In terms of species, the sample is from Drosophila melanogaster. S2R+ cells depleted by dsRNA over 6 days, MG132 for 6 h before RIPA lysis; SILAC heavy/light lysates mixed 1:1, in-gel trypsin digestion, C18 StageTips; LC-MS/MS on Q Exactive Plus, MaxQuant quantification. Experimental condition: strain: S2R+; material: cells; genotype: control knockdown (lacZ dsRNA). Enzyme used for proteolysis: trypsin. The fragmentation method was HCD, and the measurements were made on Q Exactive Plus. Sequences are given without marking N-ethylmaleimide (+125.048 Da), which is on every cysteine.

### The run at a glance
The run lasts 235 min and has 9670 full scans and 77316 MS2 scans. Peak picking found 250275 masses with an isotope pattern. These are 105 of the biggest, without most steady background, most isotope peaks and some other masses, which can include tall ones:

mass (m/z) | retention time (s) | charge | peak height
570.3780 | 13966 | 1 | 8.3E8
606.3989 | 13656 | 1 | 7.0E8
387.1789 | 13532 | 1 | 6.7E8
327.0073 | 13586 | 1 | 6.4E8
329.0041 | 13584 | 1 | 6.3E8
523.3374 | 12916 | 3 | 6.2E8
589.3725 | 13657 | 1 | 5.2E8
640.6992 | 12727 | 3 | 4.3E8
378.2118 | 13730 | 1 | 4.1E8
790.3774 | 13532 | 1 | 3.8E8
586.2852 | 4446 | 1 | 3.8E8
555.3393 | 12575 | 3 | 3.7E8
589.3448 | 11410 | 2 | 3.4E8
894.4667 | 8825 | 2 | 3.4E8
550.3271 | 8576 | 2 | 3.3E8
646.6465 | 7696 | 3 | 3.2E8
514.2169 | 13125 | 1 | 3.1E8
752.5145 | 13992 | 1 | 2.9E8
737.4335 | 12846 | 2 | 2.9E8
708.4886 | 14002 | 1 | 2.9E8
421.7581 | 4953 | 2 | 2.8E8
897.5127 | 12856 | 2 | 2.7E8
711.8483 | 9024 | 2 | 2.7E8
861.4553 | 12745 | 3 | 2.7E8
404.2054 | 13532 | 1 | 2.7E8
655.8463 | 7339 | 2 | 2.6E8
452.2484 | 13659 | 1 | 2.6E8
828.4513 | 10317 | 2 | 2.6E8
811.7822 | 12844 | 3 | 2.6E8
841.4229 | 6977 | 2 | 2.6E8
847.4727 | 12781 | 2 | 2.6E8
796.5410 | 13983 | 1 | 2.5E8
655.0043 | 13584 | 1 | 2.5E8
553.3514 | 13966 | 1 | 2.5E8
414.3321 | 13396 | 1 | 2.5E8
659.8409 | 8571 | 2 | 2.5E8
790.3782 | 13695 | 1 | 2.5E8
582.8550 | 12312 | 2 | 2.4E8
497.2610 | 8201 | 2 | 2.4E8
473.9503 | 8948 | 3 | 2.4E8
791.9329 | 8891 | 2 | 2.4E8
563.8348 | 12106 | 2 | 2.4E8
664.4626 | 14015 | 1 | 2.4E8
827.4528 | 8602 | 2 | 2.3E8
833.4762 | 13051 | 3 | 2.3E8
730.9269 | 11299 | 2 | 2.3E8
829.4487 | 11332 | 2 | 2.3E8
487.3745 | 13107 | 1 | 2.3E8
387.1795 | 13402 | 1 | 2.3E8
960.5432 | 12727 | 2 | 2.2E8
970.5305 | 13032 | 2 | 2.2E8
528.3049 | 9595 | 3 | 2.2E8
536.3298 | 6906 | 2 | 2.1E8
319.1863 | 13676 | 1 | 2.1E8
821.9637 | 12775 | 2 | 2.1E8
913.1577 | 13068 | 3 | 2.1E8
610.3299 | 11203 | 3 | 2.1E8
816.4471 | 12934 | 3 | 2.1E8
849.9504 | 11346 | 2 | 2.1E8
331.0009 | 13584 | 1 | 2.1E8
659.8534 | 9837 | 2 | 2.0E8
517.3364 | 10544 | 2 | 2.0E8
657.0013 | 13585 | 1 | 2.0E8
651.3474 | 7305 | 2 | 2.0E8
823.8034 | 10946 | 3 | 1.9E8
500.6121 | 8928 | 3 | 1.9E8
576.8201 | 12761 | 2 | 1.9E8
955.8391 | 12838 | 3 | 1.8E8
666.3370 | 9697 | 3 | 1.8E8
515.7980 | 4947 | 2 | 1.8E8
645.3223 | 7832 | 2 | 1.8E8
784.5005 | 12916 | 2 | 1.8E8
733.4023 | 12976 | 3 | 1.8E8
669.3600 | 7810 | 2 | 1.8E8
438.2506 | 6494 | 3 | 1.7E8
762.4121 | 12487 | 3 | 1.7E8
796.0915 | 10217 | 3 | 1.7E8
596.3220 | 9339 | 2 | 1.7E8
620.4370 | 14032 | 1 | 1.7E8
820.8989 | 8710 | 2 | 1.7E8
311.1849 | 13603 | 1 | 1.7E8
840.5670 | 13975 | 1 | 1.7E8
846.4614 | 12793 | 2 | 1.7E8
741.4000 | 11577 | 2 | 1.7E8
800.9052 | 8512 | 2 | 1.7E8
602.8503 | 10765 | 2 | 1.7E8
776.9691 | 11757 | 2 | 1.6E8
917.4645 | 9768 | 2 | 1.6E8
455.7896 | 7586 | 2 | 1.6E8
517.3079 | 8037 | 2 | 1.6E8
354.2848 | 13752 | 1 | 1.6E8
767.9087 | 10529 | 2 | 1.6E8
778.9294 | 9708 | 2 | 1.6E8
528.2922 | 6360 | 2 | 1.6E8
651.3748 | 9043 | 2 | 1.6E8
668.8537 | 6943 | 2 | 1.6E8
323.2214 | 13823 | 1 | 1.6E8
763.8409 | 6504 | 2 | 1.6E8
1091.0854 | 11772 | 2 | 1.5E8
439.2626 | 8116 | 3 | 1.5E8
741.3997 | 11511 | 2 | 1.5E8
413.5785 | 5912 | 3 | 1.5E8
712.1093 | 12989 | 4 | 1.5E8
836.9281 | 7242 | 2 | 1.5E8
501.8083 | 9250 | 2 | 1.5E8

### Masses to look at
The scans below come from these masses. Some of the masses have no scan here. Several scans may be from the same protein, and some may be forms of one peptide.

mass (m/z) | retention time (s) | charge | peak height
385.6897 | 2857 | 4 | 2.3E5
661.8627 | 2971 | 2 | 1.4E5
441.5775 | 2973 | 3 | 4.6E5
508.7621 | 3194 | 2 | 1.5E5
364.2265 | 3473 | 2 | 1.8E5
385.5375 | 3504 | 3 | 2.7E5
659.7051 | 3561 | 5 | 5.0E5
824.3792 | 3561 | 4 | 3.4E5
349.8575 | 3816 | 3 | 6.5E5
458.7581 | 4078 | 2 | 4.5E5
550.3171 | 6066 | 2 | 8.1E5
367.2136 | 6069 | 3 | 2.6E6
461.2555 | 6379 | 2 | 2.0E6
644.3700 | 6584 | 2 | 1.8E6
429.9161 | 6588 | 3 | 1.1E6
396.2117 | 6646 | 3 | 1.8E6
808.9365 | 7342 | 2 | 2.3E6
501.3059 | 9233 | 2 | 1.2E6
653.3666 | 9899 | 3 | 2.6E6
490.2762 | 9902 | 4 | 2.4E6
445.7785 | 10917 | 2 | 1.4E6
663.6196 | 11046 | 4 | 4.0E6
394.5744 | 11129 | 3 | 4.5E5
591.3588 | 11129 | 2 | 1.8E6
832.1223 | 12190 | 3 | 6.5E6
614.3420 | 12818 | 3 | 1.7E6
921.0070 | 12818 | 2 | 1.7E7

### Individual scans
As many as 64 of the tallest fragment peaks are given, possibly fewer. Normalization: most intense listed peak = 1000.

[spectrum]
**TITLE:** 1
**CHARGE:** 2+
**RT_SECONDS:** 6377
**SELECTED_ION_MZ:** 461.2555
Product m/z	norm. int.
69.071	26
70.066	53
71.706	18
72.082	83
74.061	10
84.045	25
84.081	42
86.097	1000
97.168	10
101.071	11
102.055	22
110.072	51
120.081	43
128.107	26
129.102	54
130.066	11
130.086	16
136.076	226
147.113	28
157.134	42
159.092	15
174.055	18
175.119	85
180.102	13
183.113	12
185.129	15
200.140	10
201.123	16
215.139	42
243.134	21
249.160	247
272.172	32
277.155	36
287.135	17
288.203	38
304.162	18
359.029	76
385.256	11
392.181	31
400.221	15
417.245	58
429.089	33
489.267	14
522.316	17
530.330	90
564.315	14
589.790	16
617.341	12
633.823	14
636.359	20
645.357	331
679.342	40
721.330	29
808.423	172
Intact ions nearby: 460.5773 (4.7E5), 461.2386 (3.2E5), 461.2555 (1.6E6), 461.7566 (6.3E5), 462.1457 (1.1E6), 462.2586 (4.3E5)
Rank 1: IYDLIER [99%]
Source protein: LD36178p (gig, Q7K0T0)
Peak identities:
y1 175.119
y2 304.162
y3 417.245
y4 530.330
y5 645.357
y6 808.423
b2 277.155
b3 392.181
y2-NH3 287.135
y3-NH3 400.221
a2 249.160
int IE-CO 215.139
int IE 243.134
imm E-H2O 84.045
imm L/I 86.097
imm E 102.055
imm Y 136.076

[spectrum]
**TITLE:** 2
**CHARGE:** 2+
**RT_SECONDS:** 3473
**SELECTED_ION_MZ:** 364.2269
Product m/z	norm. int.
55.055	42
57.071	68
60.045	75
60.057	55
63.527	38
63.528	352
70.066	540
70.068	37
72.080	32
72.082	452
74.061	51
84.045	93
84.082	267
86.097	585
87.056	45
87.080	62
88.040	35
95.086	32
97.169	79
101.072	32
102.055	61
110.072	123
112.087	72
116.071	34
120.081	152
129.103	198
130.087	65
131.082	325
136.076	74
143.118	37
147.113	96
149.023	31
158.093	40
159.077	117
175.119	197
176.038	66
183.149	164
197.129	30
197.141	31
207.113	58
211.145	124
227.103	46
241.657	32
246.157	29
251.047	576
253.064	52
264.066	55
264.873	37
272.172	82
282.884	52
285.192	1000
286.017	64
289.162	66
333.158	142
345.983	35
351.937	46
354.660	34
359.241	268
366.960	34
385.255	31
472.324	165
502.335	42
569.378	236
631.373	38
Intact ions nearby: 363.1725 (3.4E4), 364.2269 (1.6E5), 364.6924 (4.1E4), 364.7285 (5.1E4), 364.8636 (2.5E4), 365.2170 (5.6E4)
Rank 1: SAPLLAR [98%]
Source protein: LD36178p (gig, Q7K0T0)
Peak identities:
y1 175.119
y2 246.157
y3 359.241
y4 472.324
y5 569.378
y5²⁺ 285.192
b2 159.077
y1-NH3 158.093
a1 60.045
a2 131.082
int PL-CO 183.149
int PL 211.145
imm P 70.066
imm L/I 86.097
imm R-NH3 112.087

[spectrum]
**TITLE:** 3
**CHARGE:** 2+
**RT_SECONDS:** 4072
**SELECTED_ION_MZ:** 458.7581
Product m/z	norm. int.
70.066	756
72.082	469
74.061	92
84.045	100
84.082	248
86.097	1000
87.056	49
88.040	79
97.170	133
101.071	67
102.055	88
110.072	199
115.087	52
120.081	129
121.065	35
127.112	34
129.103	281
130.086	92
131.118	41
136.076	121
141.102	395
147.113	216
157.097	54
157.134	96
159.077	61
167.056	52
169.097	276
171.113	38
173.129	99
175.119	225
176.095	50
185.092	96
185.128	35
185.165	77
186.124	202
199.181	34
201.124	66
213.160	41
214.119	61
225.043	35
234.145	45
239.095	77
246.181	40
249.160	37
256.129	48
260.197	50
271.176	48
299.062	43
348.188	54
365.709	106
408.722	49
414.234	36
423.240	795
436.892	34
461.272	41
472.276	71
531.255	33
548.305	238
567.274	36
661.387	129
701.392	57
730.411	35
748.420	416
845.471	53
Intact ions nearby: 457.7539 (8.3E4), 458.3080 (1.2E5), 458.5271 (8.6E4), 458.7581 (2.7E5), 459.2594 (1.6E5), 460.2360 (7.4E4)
Rank 1: APSISLNSK [99%]
Source protein: LD36178p (gig, Q7K0T0)
Peak identities:
y1 147.113
y2 234.145
y3 348.188
y4 461.272
y5 548.305
y6 661.387
y7 748.420
y8 845.471
y8²⁺ 423.240
b2 169.097
b3 256.129
y1-H2O 129.103
y1-NH3 130.086
y7-H2O 730.411
y7-H2O²⁺ 365.709
y8-H2O²⁺ 414.234
a2 141.102
int PS-CO 157.097
int SI-CO 173.129
int PS 185.092
int SI 201.124
imm P 70.066
imm K-NH3 84.082
imm L/I 86.097
imm N 87.056

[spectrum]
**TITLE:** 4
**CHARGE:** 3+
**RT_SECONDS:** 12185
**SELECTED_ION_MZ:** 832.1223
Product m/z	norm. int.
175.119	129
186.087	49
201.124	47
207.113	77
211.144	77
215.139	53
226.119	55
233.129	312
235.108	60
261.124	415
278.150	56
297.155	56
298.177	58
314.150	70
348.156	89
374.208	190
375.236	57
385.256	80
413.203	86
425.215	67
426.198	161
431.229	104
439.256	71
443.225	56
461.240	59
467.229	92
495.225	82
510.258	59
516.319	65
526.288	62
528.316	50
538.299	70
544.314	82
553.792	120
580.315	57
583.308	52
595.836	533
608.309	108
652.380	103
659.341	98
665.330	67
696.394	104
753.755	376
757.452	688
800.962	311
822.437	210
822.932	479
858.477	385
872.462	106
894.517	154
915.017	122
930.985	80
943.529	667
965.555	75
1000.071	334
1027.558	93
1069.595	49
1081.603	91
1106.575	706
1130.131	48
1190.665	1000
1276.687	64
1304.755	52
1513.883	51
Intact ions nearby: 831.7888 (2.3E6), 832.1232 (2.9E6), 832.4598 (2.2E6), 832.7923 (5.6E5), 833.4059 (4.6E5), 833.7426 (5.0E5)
Rank 1: FSPYLGIDSPLLPQAHPTAISIR at M+1 [99%]
Source protein: LD36178p (gig, Q7K0T0)
Peak identities:
y1 175.119
y3 375.236
y7 757.452
y8 894.517
y9 965.555
y11 1190.665
y11²⁺ 595.836
y12²⁺ 652.380
y14 1513.883
y15²⁺ 800.962
y16²⁺ 858.477
y17²⁺ 915.017
y18²⁺ 943.529
y19²⁺ 1000.071
y20²⁺ 1081.603
y21²⁺ 1130.131
y21³⁺ 753.755
b2 235.108
b4 495.225
b5 608.309
b6 665.330
y10-H2O²⁺ 538.299
b3-H2O 314.150
a2 207.113
a4 467.229
a5 580.315
int IS 201.124
int PL 211.144
int PQ 226.119
int PY-CO 233.129
int PY 261.124
int PQA 297.155
int SPL 298.177
int SPY 348.156
int PYL 374.208
int IDSP 413.203
int PYLG 431.229
int SPYL 461.240
int PYLGI 544.314
int PYLGID 659.341

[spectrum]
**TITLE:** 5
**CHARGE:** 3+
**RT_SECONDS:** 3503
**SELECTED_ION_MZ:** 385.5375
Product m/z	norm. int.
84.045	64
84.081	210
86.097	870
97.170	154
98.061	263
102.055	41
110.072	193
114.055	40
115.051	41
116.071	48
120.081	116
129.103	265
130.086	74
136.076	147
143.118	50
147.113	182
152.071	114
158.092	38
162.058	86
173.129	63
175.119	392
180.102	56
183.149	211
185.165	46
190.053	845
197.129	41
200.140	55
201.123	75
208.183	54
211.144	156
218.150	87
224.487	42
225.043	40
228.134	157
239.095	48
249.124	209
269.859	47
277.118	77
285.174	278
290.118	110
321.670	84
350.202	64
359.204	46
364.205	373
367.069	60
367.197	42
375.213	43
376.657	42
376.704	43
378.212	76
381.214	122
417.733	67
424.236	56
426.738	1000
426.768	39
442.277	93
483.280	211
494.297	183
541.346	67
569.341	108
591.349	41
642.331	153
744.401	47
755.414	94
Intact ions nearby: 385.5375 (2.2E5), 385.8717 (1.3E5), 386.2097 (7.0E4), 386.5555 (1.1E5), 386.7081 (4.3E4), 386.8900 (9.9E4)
Rank 1: (ac)-M(ox)IPLSHKDR [99%]
Source protein: LD23375p (ZnT86D, Q9VGS1)
Peak identities:
y1 175.119
y5 642.331
y5²⁺ 321.670
y6 755.414
y6²⁺ 378.212
y7²⁺ 426.738
y8²⁺ 483.280
b1 190.053
y1-NH3 158.092
y7-H2O²⁺ 417.733
a1 162.058
parent-CH4SO³⁺ 364.205
int LS-CO 173.129
int IP-CO 183.149
int LS 201.123
int IP 211.144
imm K-NH3 84.081
imm L/I 86.097
imm H 110.072

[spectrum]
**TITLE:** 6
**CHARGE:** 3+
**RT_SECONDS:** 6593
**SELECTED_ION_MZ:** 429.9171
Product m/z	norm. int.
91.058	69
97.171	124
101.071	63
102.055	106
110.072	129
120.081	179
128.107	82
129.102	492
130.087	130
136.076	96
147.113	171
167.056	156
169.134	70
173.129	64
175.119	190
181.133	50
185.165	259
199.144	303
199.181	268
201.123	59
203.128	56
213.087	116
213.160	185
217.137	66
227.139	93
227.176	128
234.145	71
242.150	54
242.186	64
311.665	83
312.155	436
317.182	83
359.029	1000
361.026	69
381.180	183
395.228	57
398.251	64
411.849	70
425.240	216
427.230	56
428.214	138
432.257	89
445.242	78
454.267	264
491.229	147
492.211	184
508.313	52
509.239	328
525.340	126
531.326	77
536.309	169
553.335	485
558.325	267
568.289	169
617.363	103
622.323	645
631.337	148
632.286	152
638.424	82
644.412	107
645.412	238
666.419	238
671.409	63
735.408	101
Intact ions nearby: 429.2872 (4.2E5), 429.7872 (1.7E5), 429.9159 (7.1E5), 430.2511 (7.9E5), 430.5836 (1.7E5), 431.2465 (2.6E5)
Rank 1: KLPDVLLQM(ox)SK [99%]
Source protein: LD36178p (gig, Q7K0T0)
Peak identities:
y1 147.113
y2 234.145
y3 381.180
y4 509.239
y5 622.323
y5²⁺ 311.665
y6 735.408
b2 242.186
b4 454.267
b5 553.335
b6 666.419
y1-H2O 129.102
y1-NH3 130.087
y3-CH4SO 317.182
y4-CH4SO 445.242
y4-H2O 491.229
y4-NH3 492.211
y5-CH4SO 558.325
y6-CH4SO 671.409
b5-NH3 536.309
a5 525.340
a6 638.424
int PDV 312.155
int LPDV 425.240
imm Q 101.071

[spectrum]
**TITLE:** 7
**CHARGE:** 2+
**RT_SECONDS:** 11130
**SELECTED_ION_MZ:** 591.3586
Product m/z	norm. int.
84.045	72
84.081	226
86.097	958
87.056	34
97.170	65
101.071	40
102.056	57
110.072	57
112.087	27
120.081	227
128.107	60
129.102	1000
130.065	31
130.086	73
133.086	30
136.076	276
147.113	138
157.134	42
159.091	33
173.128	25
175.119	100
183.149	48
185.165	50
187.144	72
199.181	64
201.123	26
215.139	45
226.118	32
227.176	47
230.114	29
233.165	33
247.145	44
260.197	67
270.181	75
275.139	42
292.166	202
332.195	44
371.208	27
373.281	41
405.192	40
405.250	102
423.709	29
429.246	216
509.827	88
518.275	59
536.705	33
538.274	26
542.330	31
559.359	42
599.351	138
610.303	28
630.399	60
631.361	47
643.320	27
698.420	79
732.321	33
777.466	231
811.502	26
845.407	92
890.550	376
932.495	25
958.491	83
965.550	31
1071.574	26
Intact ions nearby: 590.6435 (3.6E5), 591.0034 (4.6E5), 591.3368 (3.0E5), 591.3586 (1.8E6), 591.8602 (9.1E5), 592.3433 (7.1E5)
Rank 1: YKIFAWLLK [99%]
Source protein: LD36178p (gig, Q7K0T0)
Peak identities:
y1 147.113
y2 260.197
y3 373.281
y4 559.359
y5 630.399
y6 777.466
y7 890.550
y8²⁺ 509.827
b2 292.166
b3 405.250
y1-H2O 129.102
y1-NH3 130.086
y4-NH3 542.330
b2-NH3 275.139
int LL-CO 199.181
int LL 227.176
int IFA 332.195
int AWL 371.208
int FAW 405.192
int IFAW 518.275
imm K-NH3 84.081
imm L/I 86.097
imm F 120.081
imm Y 136.076
imm W 159.091

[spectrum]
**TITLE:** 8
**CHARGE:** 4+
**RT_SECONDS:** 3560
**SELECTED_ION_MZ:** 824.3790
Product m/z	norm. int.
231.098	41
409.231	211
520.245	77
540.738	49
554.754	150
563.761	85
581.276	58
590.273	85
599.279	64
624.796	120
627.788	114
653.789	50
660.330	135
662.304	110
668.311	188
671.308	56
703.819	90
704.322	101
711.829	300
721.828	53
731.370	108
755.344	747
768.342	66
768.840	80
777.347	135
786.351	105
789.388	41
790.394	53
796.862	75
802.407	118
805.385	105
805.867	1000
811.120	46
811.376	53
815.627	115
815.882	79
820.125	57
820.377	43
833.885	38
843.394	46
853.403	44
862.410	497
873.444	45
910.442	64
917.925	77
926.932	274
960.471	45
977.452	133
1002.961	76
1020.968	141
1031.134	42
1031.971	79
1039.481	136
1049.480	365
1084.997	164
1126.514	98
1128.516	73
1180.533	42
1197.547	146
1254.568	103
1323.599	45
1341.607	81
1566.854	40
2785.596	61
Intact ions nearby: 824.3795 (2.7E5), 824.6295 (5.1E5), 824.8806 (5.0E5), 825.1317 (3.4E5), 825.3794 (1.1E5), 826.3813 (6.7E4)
Rank 1: VSLQHSSGNESAGSTELTSSSSSNSAAAGGHPHR [99%]
Source protein: LD36178p (gig, Q7K0T0)
Peak identities:
y3 409.231
y6 660.330
y7 731.370
y8 802.407
y9 873.444
y10 960.471
y12²⁺ 581.276
y13²⁺ 624.796
y14²⁺ 668.311
y15²⁺ 711.829
y16²⁺ 755.344
y17²⁺ 805.867
y18²⁺ 862.410
y19²⁺ 926.932
y20²⁺ 977.452
y21²⁺ 1020.968
y22²⁺ 1049.480
y23²⁺ 1084.997
y24²⁺ 1128.516
b9 910.442
b10 1039.481
b10²⁺ 520.245
b11 1126.514
b11²⁺ 563.761
b12 1197.547
b12²⁺ 599.279
b13 1254.568
b13²⁺ 627.788
b14 1341.607
b14²⁺ 671.308
b15²⁺ 721.828
b16²⁺ 786.351
y17-H2O²⁺ 796.862
y18-H2O²⁺ 853.403
y19-H2O²⁺ 917.925
b11-H2O²⁺ 554.754
b12-NH3 1180.533
b12-H2O²⁺ 590.273
b14-H2O 1323.599
b14-H2O²⁺ 662.304
b16-H2O²⁺ 777.347
b17-H2O²⁺ 833.885
parent-NH3⁴⁺ 820.125
int TE 231.098
parent-NH3⁴⁺ 13C 820.377

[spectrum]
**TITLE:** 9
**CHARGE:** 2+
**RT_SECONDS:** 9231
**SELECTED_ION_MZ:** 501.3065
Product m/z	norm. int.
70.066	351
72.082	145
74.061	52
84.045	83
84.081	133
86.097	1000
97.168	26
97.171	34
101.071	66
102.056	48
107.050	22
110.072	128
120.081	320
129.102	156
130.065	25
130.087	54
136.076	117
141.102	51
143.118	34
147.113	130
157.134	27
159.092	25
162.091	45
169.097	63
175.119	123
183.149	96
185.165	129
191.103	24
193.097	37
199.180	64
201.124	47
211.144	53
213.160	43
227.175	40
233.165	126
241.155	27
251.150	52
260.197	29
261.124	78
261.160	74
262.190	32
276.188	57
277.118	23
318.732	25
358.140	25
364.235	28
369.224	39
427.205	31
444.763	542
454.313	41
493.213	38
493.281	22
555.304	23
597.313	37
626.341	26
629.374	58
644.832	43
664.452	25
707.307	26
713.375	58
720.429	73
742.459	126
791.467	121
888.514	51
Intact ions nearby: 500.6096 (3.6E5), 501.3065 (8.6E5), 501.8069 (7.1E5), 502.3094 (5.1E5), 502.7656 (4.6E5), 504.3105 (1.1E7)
Rank 1: LPAAEFLLK [99%]
Source protein: LD36178p (gig, Q7K0T0)
Peak identities:
y1 147.113
y2 260.197
y6 720.429
y7 791.467
y8 888.514
y8²⁺ 444.763
b2 211.144
y1-H2O 129.102
y1-NH3 130.087
a2 183.149
int PA-CO 141.102
int PA 169.097
int LL-CO 199.180
int LL 227.175
int FL-CO 233.165
int FL 261.160
int EF 277.118
imm P 70.066
imm E-H2O 84.045
imm K-NH3 84.081
imm L/I 86.097
imm E 102.056
imm F 120.081

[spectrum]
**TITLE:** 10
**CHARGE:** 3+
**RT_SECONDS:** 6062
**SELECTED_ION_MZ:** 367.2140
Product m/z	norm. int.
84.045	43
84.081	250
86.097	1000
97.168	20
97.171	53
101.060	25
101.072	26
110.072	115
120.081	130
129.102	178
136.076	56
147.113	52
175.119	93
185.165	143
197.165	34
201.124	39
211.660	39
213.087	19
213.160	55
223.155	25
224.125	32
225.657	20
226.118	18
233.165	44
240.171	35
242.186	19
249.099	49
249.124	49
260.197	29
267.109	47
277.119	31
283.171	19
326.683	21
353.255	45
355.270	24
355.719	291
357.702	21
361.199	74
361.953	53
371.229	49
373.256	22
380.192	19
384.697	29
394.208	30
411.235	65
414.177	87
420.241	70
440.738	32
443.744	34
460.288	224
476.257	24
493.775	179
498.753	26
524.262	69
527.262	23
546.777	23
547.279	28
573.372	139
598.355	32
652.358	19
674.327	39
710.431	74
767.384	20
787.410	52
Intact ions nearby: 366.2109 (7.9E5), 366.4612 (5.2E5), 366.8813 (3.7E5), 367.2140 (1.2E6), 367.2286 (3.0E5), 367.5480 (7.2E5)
Rank 1: IFEHISVVR [99%]
Source protein: LD36178p (gig, Q7K0T0)
Peak identities:
y1 175.119
y3 373.256
y4 460.288
y5 573.372
y6 710.431
y6²⁺ 355.719
y7²⁺ 420.241
y8²⁺ 493.775
b4 527.262
y7-H2O²⁺ 411.235
a2 233.165
int IS 201.124
int EH-H2O 249.099
int FE-CO 249.124
int EH 267.109
int FE 277.119
int EHI 380.192
int FEH 414.177
imm E-H2O 84.045
imm L/I 86.097
imm H 110.072
imm F 120.081

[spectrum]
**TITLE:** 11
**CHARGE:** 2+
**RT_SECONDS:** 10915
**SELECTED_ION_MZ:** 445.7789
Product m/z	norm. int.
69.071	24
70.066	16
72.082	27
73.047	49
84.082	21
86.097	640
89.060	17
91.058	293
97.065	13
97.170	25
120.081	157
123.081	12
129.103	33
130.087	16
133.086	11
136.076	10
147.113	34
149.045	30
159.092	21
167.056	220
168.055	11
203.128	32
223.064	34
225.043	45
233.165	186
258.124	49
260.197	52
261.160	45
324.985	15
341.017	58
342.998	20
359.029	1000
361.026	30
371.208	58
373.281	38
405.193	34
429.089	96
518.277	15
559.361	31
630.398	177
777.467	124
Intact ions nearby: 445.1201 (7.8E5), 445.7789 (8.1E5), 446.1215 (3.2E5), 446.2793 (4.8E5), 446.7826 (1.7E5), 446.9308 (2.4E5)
Compared with scan 7, this peptide measures about 291.16 Da lighter. The peaks in common include scan 7's y1, y2, y3, y4, y5 and y6.
Rank 1: IFAWLLK [99%]
Source protein: LD36178p (gig, Q7K0T0)
Peak identities:
y1 147.113
y2 260.197
y3 373.281
y4 559.361
y5 630.398
y6 777.467
b2 261.160
b4 518.277
y1-H2O 129.103
y1-NH3 130.087
a2 233.165
int AW 258.124
int AWL 371.208
int FAW 405.193
imm K-NH3 84.082
imm L/I 86.097
imm F 120.081
imm W 159.092

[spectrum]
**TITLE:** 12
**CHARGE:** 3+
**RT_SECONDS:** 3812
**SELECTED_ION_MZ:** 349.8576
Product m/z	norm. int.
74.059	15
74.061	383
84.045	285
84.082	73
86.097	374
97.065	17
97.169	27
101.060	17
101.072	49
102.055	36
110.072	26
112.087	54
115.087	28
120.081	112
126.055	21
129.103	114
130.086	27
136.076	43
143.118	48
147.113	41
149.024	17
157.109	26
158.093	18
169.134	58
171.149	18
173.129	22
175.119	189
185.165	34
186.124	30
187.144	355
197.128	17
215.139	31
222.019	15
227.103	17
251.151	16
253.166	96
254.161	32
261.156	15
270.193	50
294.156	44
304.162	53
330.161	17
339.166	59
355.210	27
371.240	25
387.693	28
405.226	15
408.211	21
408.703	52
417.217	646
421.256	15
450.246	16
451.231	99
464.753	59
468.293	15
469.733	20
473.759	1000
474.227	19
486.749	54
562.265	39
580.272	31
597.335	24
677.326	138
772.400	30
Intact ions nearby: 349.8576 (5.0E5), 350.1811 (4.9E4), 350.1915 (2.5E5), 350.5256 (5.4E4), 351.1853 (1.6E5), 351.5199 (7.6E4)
Rank 1: TLRPEFER [99%]
Source protein: LD36178p (gig, Q7K0T0)
Peak identities:
y1 175.119
y2 304.162
y3 451.231
y4 580.272
y5 677.326
y5²⁺ 339.166
y6²⁺ 417.217
y7²⁺ 473.759
b2 215.139
b3 371.240
b3²⁺ 186.124
b4 468.293
b5 597.335
y1-H2O 157.109
y1-NH3 158.093
y4-H2O 562.265
y5-H2O²⁺ 330.161
y6-H2O²⁺ 408.211
y6-NH3²⁺ 408.703
y7-H2O²⁺ 464.753
b2-H2O 197.128
a1 74.061
a2 187.144
int PE 227.103
int RP 254.161
int LR 270.193
imm E-H2O 84.045
imm L/I 86.097
imm E 102.055
imm R-NH3 112.087
imm F 120.081

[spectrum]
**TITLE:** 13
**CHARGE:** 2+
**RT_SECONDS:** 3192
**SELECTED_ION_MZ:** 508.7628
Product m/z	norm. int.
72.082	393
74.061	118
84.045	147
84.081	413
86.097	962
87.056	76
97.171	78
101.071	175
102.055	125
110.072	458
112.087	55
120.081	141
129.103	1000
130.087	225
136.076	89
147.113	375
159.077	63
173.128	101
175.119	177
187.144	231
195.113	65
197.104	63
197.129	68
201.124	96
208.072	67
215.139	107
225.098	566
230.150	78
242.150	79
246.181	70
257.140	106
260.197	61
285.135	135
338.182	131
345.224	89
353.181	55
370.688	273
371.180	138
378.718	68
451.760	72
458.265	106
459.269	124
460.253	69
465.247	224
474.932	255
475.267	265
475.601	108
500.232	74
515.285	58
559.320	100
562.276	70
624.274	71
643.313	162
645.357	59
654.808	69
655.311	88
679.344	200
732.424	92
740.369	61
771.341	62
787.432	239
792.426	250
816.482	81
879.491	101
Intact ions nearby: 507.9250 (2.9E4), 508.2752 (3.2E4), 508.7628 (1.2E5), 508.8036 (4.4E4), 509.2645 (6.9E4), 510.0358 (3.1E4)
Rank 1: SHIGNDFVK [99%]
Source protein: LD36178p (gig, Q7K0T0)
Peak identities:
y1 147.113
y2 246.181
y6 679.344
y7 792.426
y8²⁺ 465.247
b2 225.098
b3 338.182
b6 624.274
b7 771.341
y1-H2O 129.103
y1-NH3 130.087
a2 197.104
imm V 72.082
imm K-NH3 84.081
imm L/I 86.097
imm N 87.056
imm H 110.072
imm F 120.081

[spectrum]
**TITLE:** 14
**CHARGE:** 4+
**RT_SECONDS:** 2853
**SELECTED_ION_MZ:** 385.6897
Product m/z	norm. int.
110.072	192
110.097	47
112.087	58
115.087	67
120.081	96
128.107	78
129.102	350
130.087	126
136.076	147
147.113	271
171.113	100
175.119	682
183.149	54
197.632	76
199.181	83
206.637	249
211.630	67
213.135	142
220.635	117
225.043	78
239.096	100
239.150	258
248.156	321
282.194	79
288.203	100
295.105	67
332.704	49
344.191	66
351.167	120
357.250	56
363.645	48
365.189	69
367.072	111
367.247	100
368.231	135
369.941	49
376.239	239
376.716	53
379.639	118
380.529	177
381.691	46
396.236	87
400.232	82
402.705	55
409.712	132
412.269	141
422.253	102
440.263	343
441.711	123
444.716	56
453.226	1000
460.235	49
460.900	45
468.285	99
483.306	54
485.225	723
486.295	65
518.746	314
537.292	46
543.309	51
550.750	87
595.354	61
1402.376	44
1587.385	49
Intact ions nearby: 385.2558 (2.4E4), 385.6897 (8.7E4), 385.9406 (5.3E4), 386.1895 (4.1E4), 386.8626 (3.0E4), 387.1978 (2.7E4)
Rank 1: no reliable match

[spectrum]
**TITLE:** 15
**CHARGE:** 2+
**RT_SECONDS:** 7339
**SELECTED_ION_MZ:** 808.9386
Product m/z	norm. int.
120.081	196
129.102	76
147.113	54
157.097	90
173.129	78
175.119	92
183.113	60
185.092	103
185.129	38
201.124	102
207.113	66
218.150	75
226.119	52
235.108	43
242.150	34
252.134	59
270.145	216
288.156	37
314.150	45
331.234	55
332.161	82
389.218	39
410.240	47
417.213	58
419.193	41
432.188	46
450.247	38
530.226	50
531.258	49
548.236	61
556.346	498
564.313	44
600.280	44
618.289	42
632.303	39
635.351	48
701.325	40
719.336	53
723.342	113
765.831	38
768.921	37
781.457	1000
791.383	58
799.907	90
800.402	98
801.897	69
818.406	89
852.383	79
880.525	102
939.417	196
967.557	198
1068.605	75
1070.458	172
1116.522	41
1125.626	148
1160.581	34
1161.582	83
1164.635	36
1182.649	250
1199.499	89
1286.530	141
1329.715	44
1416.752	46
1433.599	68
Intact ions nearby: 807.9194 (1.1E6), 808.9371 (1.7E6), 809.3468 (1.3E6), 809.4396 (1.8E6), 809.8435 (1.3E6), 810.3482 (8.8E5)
Rank 1: VTSFGGTSVPQPGALAK [99%]
Source protein: LD36178p (gig, Q7K0T0)
Peak identities:
y1 147.113
y2 218.150
y3 331.234
y6 556.346
y8 781.457
y9 880.525
y10 967.557
y11 1068.605
y12 1125.626
y13 1182.649
y14 1329.715
y15 1416.752
b2 201.124
b3 288.156
y1-H2O 129.102
y13-H2O 1164.635
b2-H2O 183.113
b3-H2O 270.145
b4-H2O 417.213
b6-H2O 531.258
b7-H2O 632.303
b8-H2O 719.336
b9-H2O 818.406
a2 173.129
int AL 185.129
int SF-CO 207.113
int PQ 226.119
int SF 235.108
int GAL 242.150
int PGALA 410.240
int PQPGAL 564.313
imm F 120.081
Looks chimeric with: SPFSEMSEGSEFQR (2+, m/z 809.35): y1 175.119, b2 185.092, b3 332.161, b4 419.193, y3 450.247, b5 548.236, y6 723.342, y7 852.383, y8 939.417, y9 1070.458, y10 1199.499, y11 1286.530, y12 1433.599

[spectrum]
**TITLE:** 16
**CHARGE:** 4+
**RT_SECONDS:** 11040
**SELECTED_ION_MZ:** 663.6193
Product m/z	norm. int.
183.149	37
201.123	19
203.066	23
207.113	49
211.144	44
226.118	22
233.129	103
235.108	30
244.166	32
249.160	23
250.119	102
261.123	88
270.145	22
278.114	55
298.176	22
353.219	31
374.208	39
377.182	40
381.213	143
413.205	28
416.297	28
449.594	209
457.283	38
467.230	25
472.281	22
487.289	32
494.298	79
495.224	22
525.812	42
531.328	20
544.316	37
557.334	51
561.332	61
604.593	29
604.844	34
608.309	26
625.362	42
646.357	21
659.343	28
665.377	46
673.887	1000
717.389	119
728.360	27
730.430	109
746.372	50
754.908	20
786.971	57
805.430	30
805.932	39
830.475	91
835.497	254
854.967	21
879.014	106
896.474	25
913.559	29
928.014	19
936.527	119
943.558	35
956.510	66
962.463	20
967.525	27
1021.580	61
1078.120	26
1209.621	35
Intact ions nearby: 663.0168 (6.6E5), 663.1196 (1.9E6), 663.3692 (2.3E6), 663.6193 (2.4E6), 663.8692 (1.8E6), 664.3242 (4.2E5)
Rank 1: FSPYLGIDSPLLPQAHPTAISIRR at M+2 [99%]
Source protein: LD36178p (gig, Q7K0T0)
Peak identities:
y8 913.559
y8²⁺ 457.283
y9²⁺ 525.812
y10²⁺ 561.332
y11²⁺ 625.362
y12²⁺ 673.887
y12³⁺ 449.594
y13²⁺ 730.430
y13³⁺ 487.289
y14²⁺ 786.971
y15²⁺ 835.497
y15³⁺ 557.334
y16²⁺ 879.014
y17²⁺ 936.527
y19²⁺ 1021.580
y20²⁺ 1078.120
y22⁴⁺ 604.593
b2 235.108
b4 495.224
b5 608.309
y12-NH3²⁺ 665.377
y17-NH3²⁺ 928.014
b9-H2O 962.463
a2 207.113
a4 467.230
int PL-CO 183.149
int IS 201.123
int DS 203.066
int PL 211.144
int PQ 226.118
int PY-CO 233.129
int PY 261.123
int PTA 270.145
int SPL 298.176
int PYL 374.208
int IDSP 413.205
int PYLGI 544.316
int PYLGID 659.343
y22⁴⁺ 13C 604.844

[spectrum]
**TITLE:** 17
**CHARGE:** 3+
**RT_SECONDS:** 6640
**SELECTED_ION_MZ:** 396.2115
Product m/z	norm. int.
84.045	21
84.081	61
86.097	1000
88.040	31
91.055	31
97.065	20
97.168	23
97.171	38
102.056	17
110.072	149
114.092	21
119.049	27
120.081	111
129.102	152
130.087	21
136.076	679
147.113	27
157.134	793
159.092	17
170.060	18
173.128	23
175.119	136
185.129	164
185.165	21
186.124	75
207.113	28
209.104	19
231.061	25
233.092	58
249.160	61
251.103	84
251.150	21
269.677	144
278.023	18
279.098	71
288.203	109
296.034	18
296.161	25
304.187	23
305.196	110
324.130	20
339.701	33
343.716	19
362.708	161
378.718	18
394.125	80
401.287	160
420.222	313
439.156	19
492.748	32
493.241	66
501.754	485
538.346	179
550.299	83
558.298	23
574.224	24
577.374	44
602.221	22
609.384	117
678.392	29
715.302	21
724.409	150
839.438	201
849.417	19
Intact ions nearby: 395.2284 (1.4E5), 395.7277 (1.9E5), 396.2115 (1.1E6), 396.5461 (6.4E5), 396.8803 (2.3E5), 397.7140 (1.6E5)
Rank 1: ALYDDAHLLR [99%]
Source protein: LD36178p (gig, Q7K0T0)
Peak identities:
y1 175.119
y2 288.203
y3 401.287
y4 538.346
y4²⁺ 269.677
y5 609.384
y5²⁺ 305.196
y6 724.409
y6²⁺ 362.708
y7 839.438
y7²⁺ 420.222
y8²⁺ 501.754
y9²⁺ 558.298
b2 185.129
y8-H2O²⁺ 492.748
y8-NH3²⁺ 493.241
a2 157.134
int AH 209.104
int DD 231.061
int YD-CO 251.103
int HL 251.150
int YD 279.098
int DAH 324.130
int YDD 394.125
int DDAH 439.156
imm L/I 86.097
imm D 88.040
imm H 110.072
imm Y 136.076

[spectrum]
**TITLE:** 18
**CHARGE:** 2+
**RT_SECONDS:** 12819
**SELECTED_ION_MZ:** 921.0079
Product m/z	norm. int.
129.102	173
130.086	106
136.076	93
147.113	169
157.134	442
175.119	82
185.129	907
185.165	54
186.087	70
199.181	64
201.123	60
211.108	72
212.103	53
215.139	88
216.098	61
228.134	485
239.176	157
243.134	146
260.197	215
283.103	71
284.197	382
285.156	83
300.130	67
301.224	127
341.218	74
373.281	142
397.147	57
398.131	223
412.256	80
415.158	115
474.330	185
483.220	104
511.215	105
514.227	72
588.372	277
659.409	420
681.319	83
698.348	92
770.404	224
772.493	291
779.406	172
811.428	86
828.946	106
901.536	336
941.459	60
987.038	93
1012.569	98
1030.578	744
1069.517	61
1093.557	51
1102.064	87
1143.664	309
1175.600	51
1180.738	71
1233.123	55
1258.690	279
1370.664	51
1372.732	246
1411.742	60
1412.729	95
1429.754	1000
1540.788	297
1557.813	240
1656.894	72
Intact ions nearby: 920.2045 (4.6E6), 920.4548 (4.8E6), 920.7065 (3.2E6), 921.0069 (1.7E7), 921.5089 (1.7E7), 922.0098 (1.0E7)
Rank 1: ALVQGNDIEELANTLLK [99%]
Source protein: LD36178p (gig, Q7K0T0)
Peak identities:
y1 147.113
y2 260.197
y3 373.281
y4 474.330
y5 588.372
y6 659.409
y7 772.493
y8 901.536
y9 1030.578
y10 1143.664
y11 1258.690
y12 1372.732
y13 1429.754
y14 1557.813
y14²⁺ 779.406
y15 1656.894
y15²⁺ 828.946
b2 185.129
b3 284.197
b4 412.256
b7 698.348
b8 811.428
b10 1069.517
y1-H2O 129.102
y1-NH3 130.086
y9-H2O 1012.569
y13-H2O 1411.742
y13-NH3 1412.729
y14-NH3 1540.788
y14-H2O²⁺ 770.404
b7-NH3 681.319
a2 157.134
int QG 186.087
int TL 215.139
int NT 216.098
int VQ 228.134
int IE 243.134
int VQG 285.156
int QGN 300.130
int LVQ 341.218
int QGND 415.158

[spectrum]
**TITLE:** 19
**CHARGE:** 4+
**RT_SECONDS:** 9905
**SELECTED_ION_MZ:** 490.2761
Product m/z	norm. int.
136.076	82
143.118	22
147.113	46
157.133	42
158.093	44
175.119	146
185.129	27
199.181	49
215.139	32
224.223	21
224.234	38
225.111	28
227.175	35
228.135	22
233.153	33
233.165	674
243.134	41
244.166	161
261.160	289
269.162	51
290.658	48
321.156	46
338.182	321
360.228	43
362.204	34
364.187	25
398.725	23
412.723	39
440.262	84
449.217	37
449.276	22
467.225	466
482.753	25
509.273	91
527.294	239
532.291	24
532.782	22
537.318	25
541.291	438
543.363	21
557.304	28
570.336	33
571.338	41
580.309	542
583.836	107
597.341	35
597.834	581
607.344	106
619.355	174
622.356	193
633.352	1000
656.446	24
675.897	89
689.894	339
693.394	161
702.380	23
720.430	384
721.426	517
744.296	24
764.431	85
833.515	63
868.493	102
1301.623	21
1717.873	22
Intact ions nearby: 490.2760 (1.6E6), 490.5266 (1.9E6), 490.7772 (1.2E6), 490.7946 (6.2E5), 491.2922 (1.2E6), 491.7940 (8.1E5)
Rank 1: VADRRPEASVLALIEYR [99%]
Source protein: LD36178p (gig, Q7K0T0)
Peak identities:
y1 175.119
y2 338.182
y3 467.225
y4 580.309
y4²⁺ 290.658
y5 693.394
y6 764.431
b7²⁺ 412.723
b10²⁺ 541.291
b11²⁺ 597.834
b12²⁺ 633.352
b13²⁺ 689.894
y1-NH3 158.093
y2-NH3 321.156
y3-H2O 449.217
y3-H2O²⁺ 225.111
b9-H2O²⁺ 482.753
b10-H2O²⁺ 532.291
b10-NH3²⁺ 532.782
a2 143.118
int LA-CO 157.133
int LA 185.129
int LI-CO 199.181
int IE-CO 215.139
int LI 227.175
int IE 243.134
imm Y 136.076

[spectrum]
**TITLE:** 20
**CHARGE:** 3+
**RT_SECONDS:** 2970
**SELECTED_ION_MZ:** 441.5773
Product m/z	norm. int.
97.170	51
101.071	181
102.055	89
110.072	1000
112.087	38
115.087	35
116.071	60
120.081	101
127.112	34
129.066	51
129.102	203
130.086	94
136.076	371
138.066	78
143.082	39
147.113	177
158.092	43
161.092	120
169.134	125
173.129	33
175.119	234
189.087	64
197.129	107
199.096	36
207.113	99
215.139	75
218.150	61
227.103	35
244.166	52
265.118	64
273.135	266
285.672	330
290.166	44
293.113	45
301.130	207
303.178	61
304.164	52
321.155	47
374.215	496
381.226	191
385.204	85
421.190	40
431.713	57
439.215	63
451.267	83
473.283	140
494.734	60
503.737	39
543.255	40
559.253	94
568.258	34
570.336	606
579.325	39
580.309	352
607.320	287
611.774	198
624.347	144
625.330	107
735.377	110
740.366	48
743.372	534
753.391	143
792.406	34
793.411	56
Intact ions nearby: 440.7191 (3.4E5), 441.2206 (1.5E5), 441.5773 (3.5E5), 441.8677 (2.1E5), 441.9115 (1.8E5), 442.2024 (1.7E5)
Rank 1: ELRPEQPVAQR [99%]
Source protein: LD36178p (gig, Q7K0T0)
Peak identities:
y1 175.119
y2 303.178
y3 374.215
y4 473.283
y5 570.336
y5²⁺ 285.672
b5 625.330
b6 753.391
y1-NH3 158.092
b3-H2O 381.226
b5-H2O 607.320
b5-H2O²⁺ 304.164
b6-H2O 735.377
a1 102.055
a2 215.139
imm Q 101.071
imm R-NH3 112.087

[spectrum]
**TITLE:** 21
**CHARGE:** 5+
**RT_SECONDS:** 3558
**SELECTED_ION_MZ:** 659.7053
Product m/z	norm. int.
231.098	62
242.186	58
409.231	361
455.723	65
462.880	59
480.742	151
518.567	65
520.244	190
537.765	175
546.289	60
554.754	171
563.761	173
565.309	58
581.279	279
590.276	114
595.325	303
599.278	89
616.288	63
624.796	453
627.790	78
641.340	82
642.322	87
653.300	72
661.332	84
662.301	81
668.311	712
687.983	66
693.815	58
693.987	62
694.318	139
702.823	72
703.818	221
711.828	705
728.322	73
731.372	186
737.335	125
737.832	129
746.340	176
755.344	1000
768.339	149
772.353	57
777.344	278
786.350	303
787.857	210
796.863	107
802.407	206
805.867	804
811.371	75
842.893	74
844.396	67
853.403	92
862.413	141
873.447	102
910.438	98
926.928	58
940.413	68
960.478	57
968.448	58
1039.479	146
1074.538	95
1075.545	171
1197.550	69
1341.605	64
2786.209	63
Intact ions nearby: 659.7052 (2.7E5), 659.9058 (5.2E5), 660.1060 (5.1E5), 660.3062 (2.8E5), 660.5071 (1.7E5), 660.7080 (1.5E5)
The same neutral mass as scan 8, in a different charge state and at about the same time. Shared peaks include that scan's y12²⁺, y13²⁺, y14²⁺, y15²⁺, y16²⁺, y17²⁺, y18²⁺ and y19²⁺.
Rank 1: VSLQHSSGNESAGSTELTSSSSSNSAAAGGHPHR [99%]
Source protein: LD36178p (gig, Q7K0T0)
Peak identities:
y3 409.231
y4 546.289
y7 731.372
y8 802.407
y9 873.447
y10 960.478
y10²⁺ 480.742
y11²⁺ 537.765
y12²⁺ 581.279
y13²⁺ 624.796
y14²⁺ 668.311
y15²⁺ 711.828
y16²⁺ 755.344
y17²⁺ 805.867
y18²⁺ 862.413
y19²⁺ 926.928
b5 565.309
b9 910.438
b9²⁺ 455.723
b10 1039.479
b10²⁺ 520.244
b11²⁺ 563.761
b12 1197.550
b12²⁺ 599.278
b13²⁺ 627.790
b14 1341.605
b16²⁺ 786.350
b17²⁺ 842.893
y13-NH3²⁺ 616.288
y15-H2O²⁺ 702.823
y16-H2O²⁺ 746.340
y17-H2O²⁺ 796.863
y18-H2O²⁺ 853.403
y20-H2O²⁺ 968.448
b11-H2O²⁺ 554.754
b12-H2O²⁺ 590.276
b14-H2O²⁺ 662.301
b16-H2O²⁺ 777.344
int TE 231.098

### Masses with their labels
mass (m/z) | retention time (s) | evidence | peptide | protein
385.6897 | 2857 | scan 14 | unlabelled | -
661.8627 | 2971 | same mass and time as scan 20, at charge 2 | ELRPEQPVAQR | gig
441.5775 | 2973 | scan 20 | ELRPEQPVAQR | gig
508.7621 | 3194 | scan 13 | SHIGNDFVK | gig
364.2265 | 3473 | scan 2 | SAPLLAR | gig
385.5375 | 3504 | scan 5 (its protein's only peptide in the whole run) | (ac)-M(ox)IPLSHKDR | ZnT86D (rests on one peptide)
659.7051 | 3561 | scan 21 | VSLQHSSGNESAGSTELTSSSSSNSAAAGGHPHR | gig
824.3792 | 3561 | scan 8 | VSLQHSSGNESAGSTELTSSSSSNSAAAGGHPHR | gig
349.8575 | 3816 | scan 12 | TLRPEFER | gig
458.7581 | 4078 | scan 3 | APSISLNSK | gig
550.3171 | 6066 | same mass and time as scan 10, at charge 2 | IFEHISVVR | gig
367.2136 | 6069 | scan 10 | IFEHISVVR | gig
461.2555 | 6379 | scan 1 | IYDLIER | gig
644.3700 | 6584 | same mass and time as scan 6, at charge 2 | KLPDVLLQM(ox)SK | gig
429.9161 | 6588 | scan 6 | KLPDVLLQM(ox)SK | gig
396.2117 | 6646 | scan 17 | ALYDDAHLLR | gig
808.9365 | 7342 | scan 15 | VTSFGGTSVPQPGALAK | gig
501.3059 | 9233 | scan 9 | LPAAEFLLK | gig
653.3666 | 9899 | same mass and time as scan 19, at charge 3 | VADRRPEASVLALIEYR | gig
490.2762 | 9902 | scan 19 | VADRRPEASVLALIEYR | gig
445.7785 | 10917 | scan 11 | IFAWLLK | gig
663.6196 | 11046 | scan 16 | FSPYLGIDSPLLPQAHPTAISIRR at M+2 | gig
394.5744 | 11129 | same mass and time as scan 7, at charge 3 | YKIFAWLLK | gig
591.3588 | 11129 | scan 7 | YKIFAWLLK | gig
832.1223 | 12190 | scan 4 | FSPYLGIDSPLLPQAHPTAISIR at M+1 | gig
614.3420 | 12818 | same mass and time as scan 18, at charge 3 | ALVQGNDIEELANTLLK | gig
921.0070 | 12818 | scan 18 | ALVQGNDIEELANTLLK | gig

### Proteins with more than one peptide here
- Scans 1, 2, 3, 4, 6, 7, 8, 9, 10, 11, 12, 13, 15, 16, 17, 18, 19, 20 and 21: 18 peptides of LD36178p (gig, Q7K0T0). These scans cover residues 54-72, 305-314, 438-461, 643-660, 681-704, 737-753, 829-839, 1009-1017, 1057-1065, 1085-1118, 1496-1512, 1723-1731 and 1791-1797 of its 1876 residues.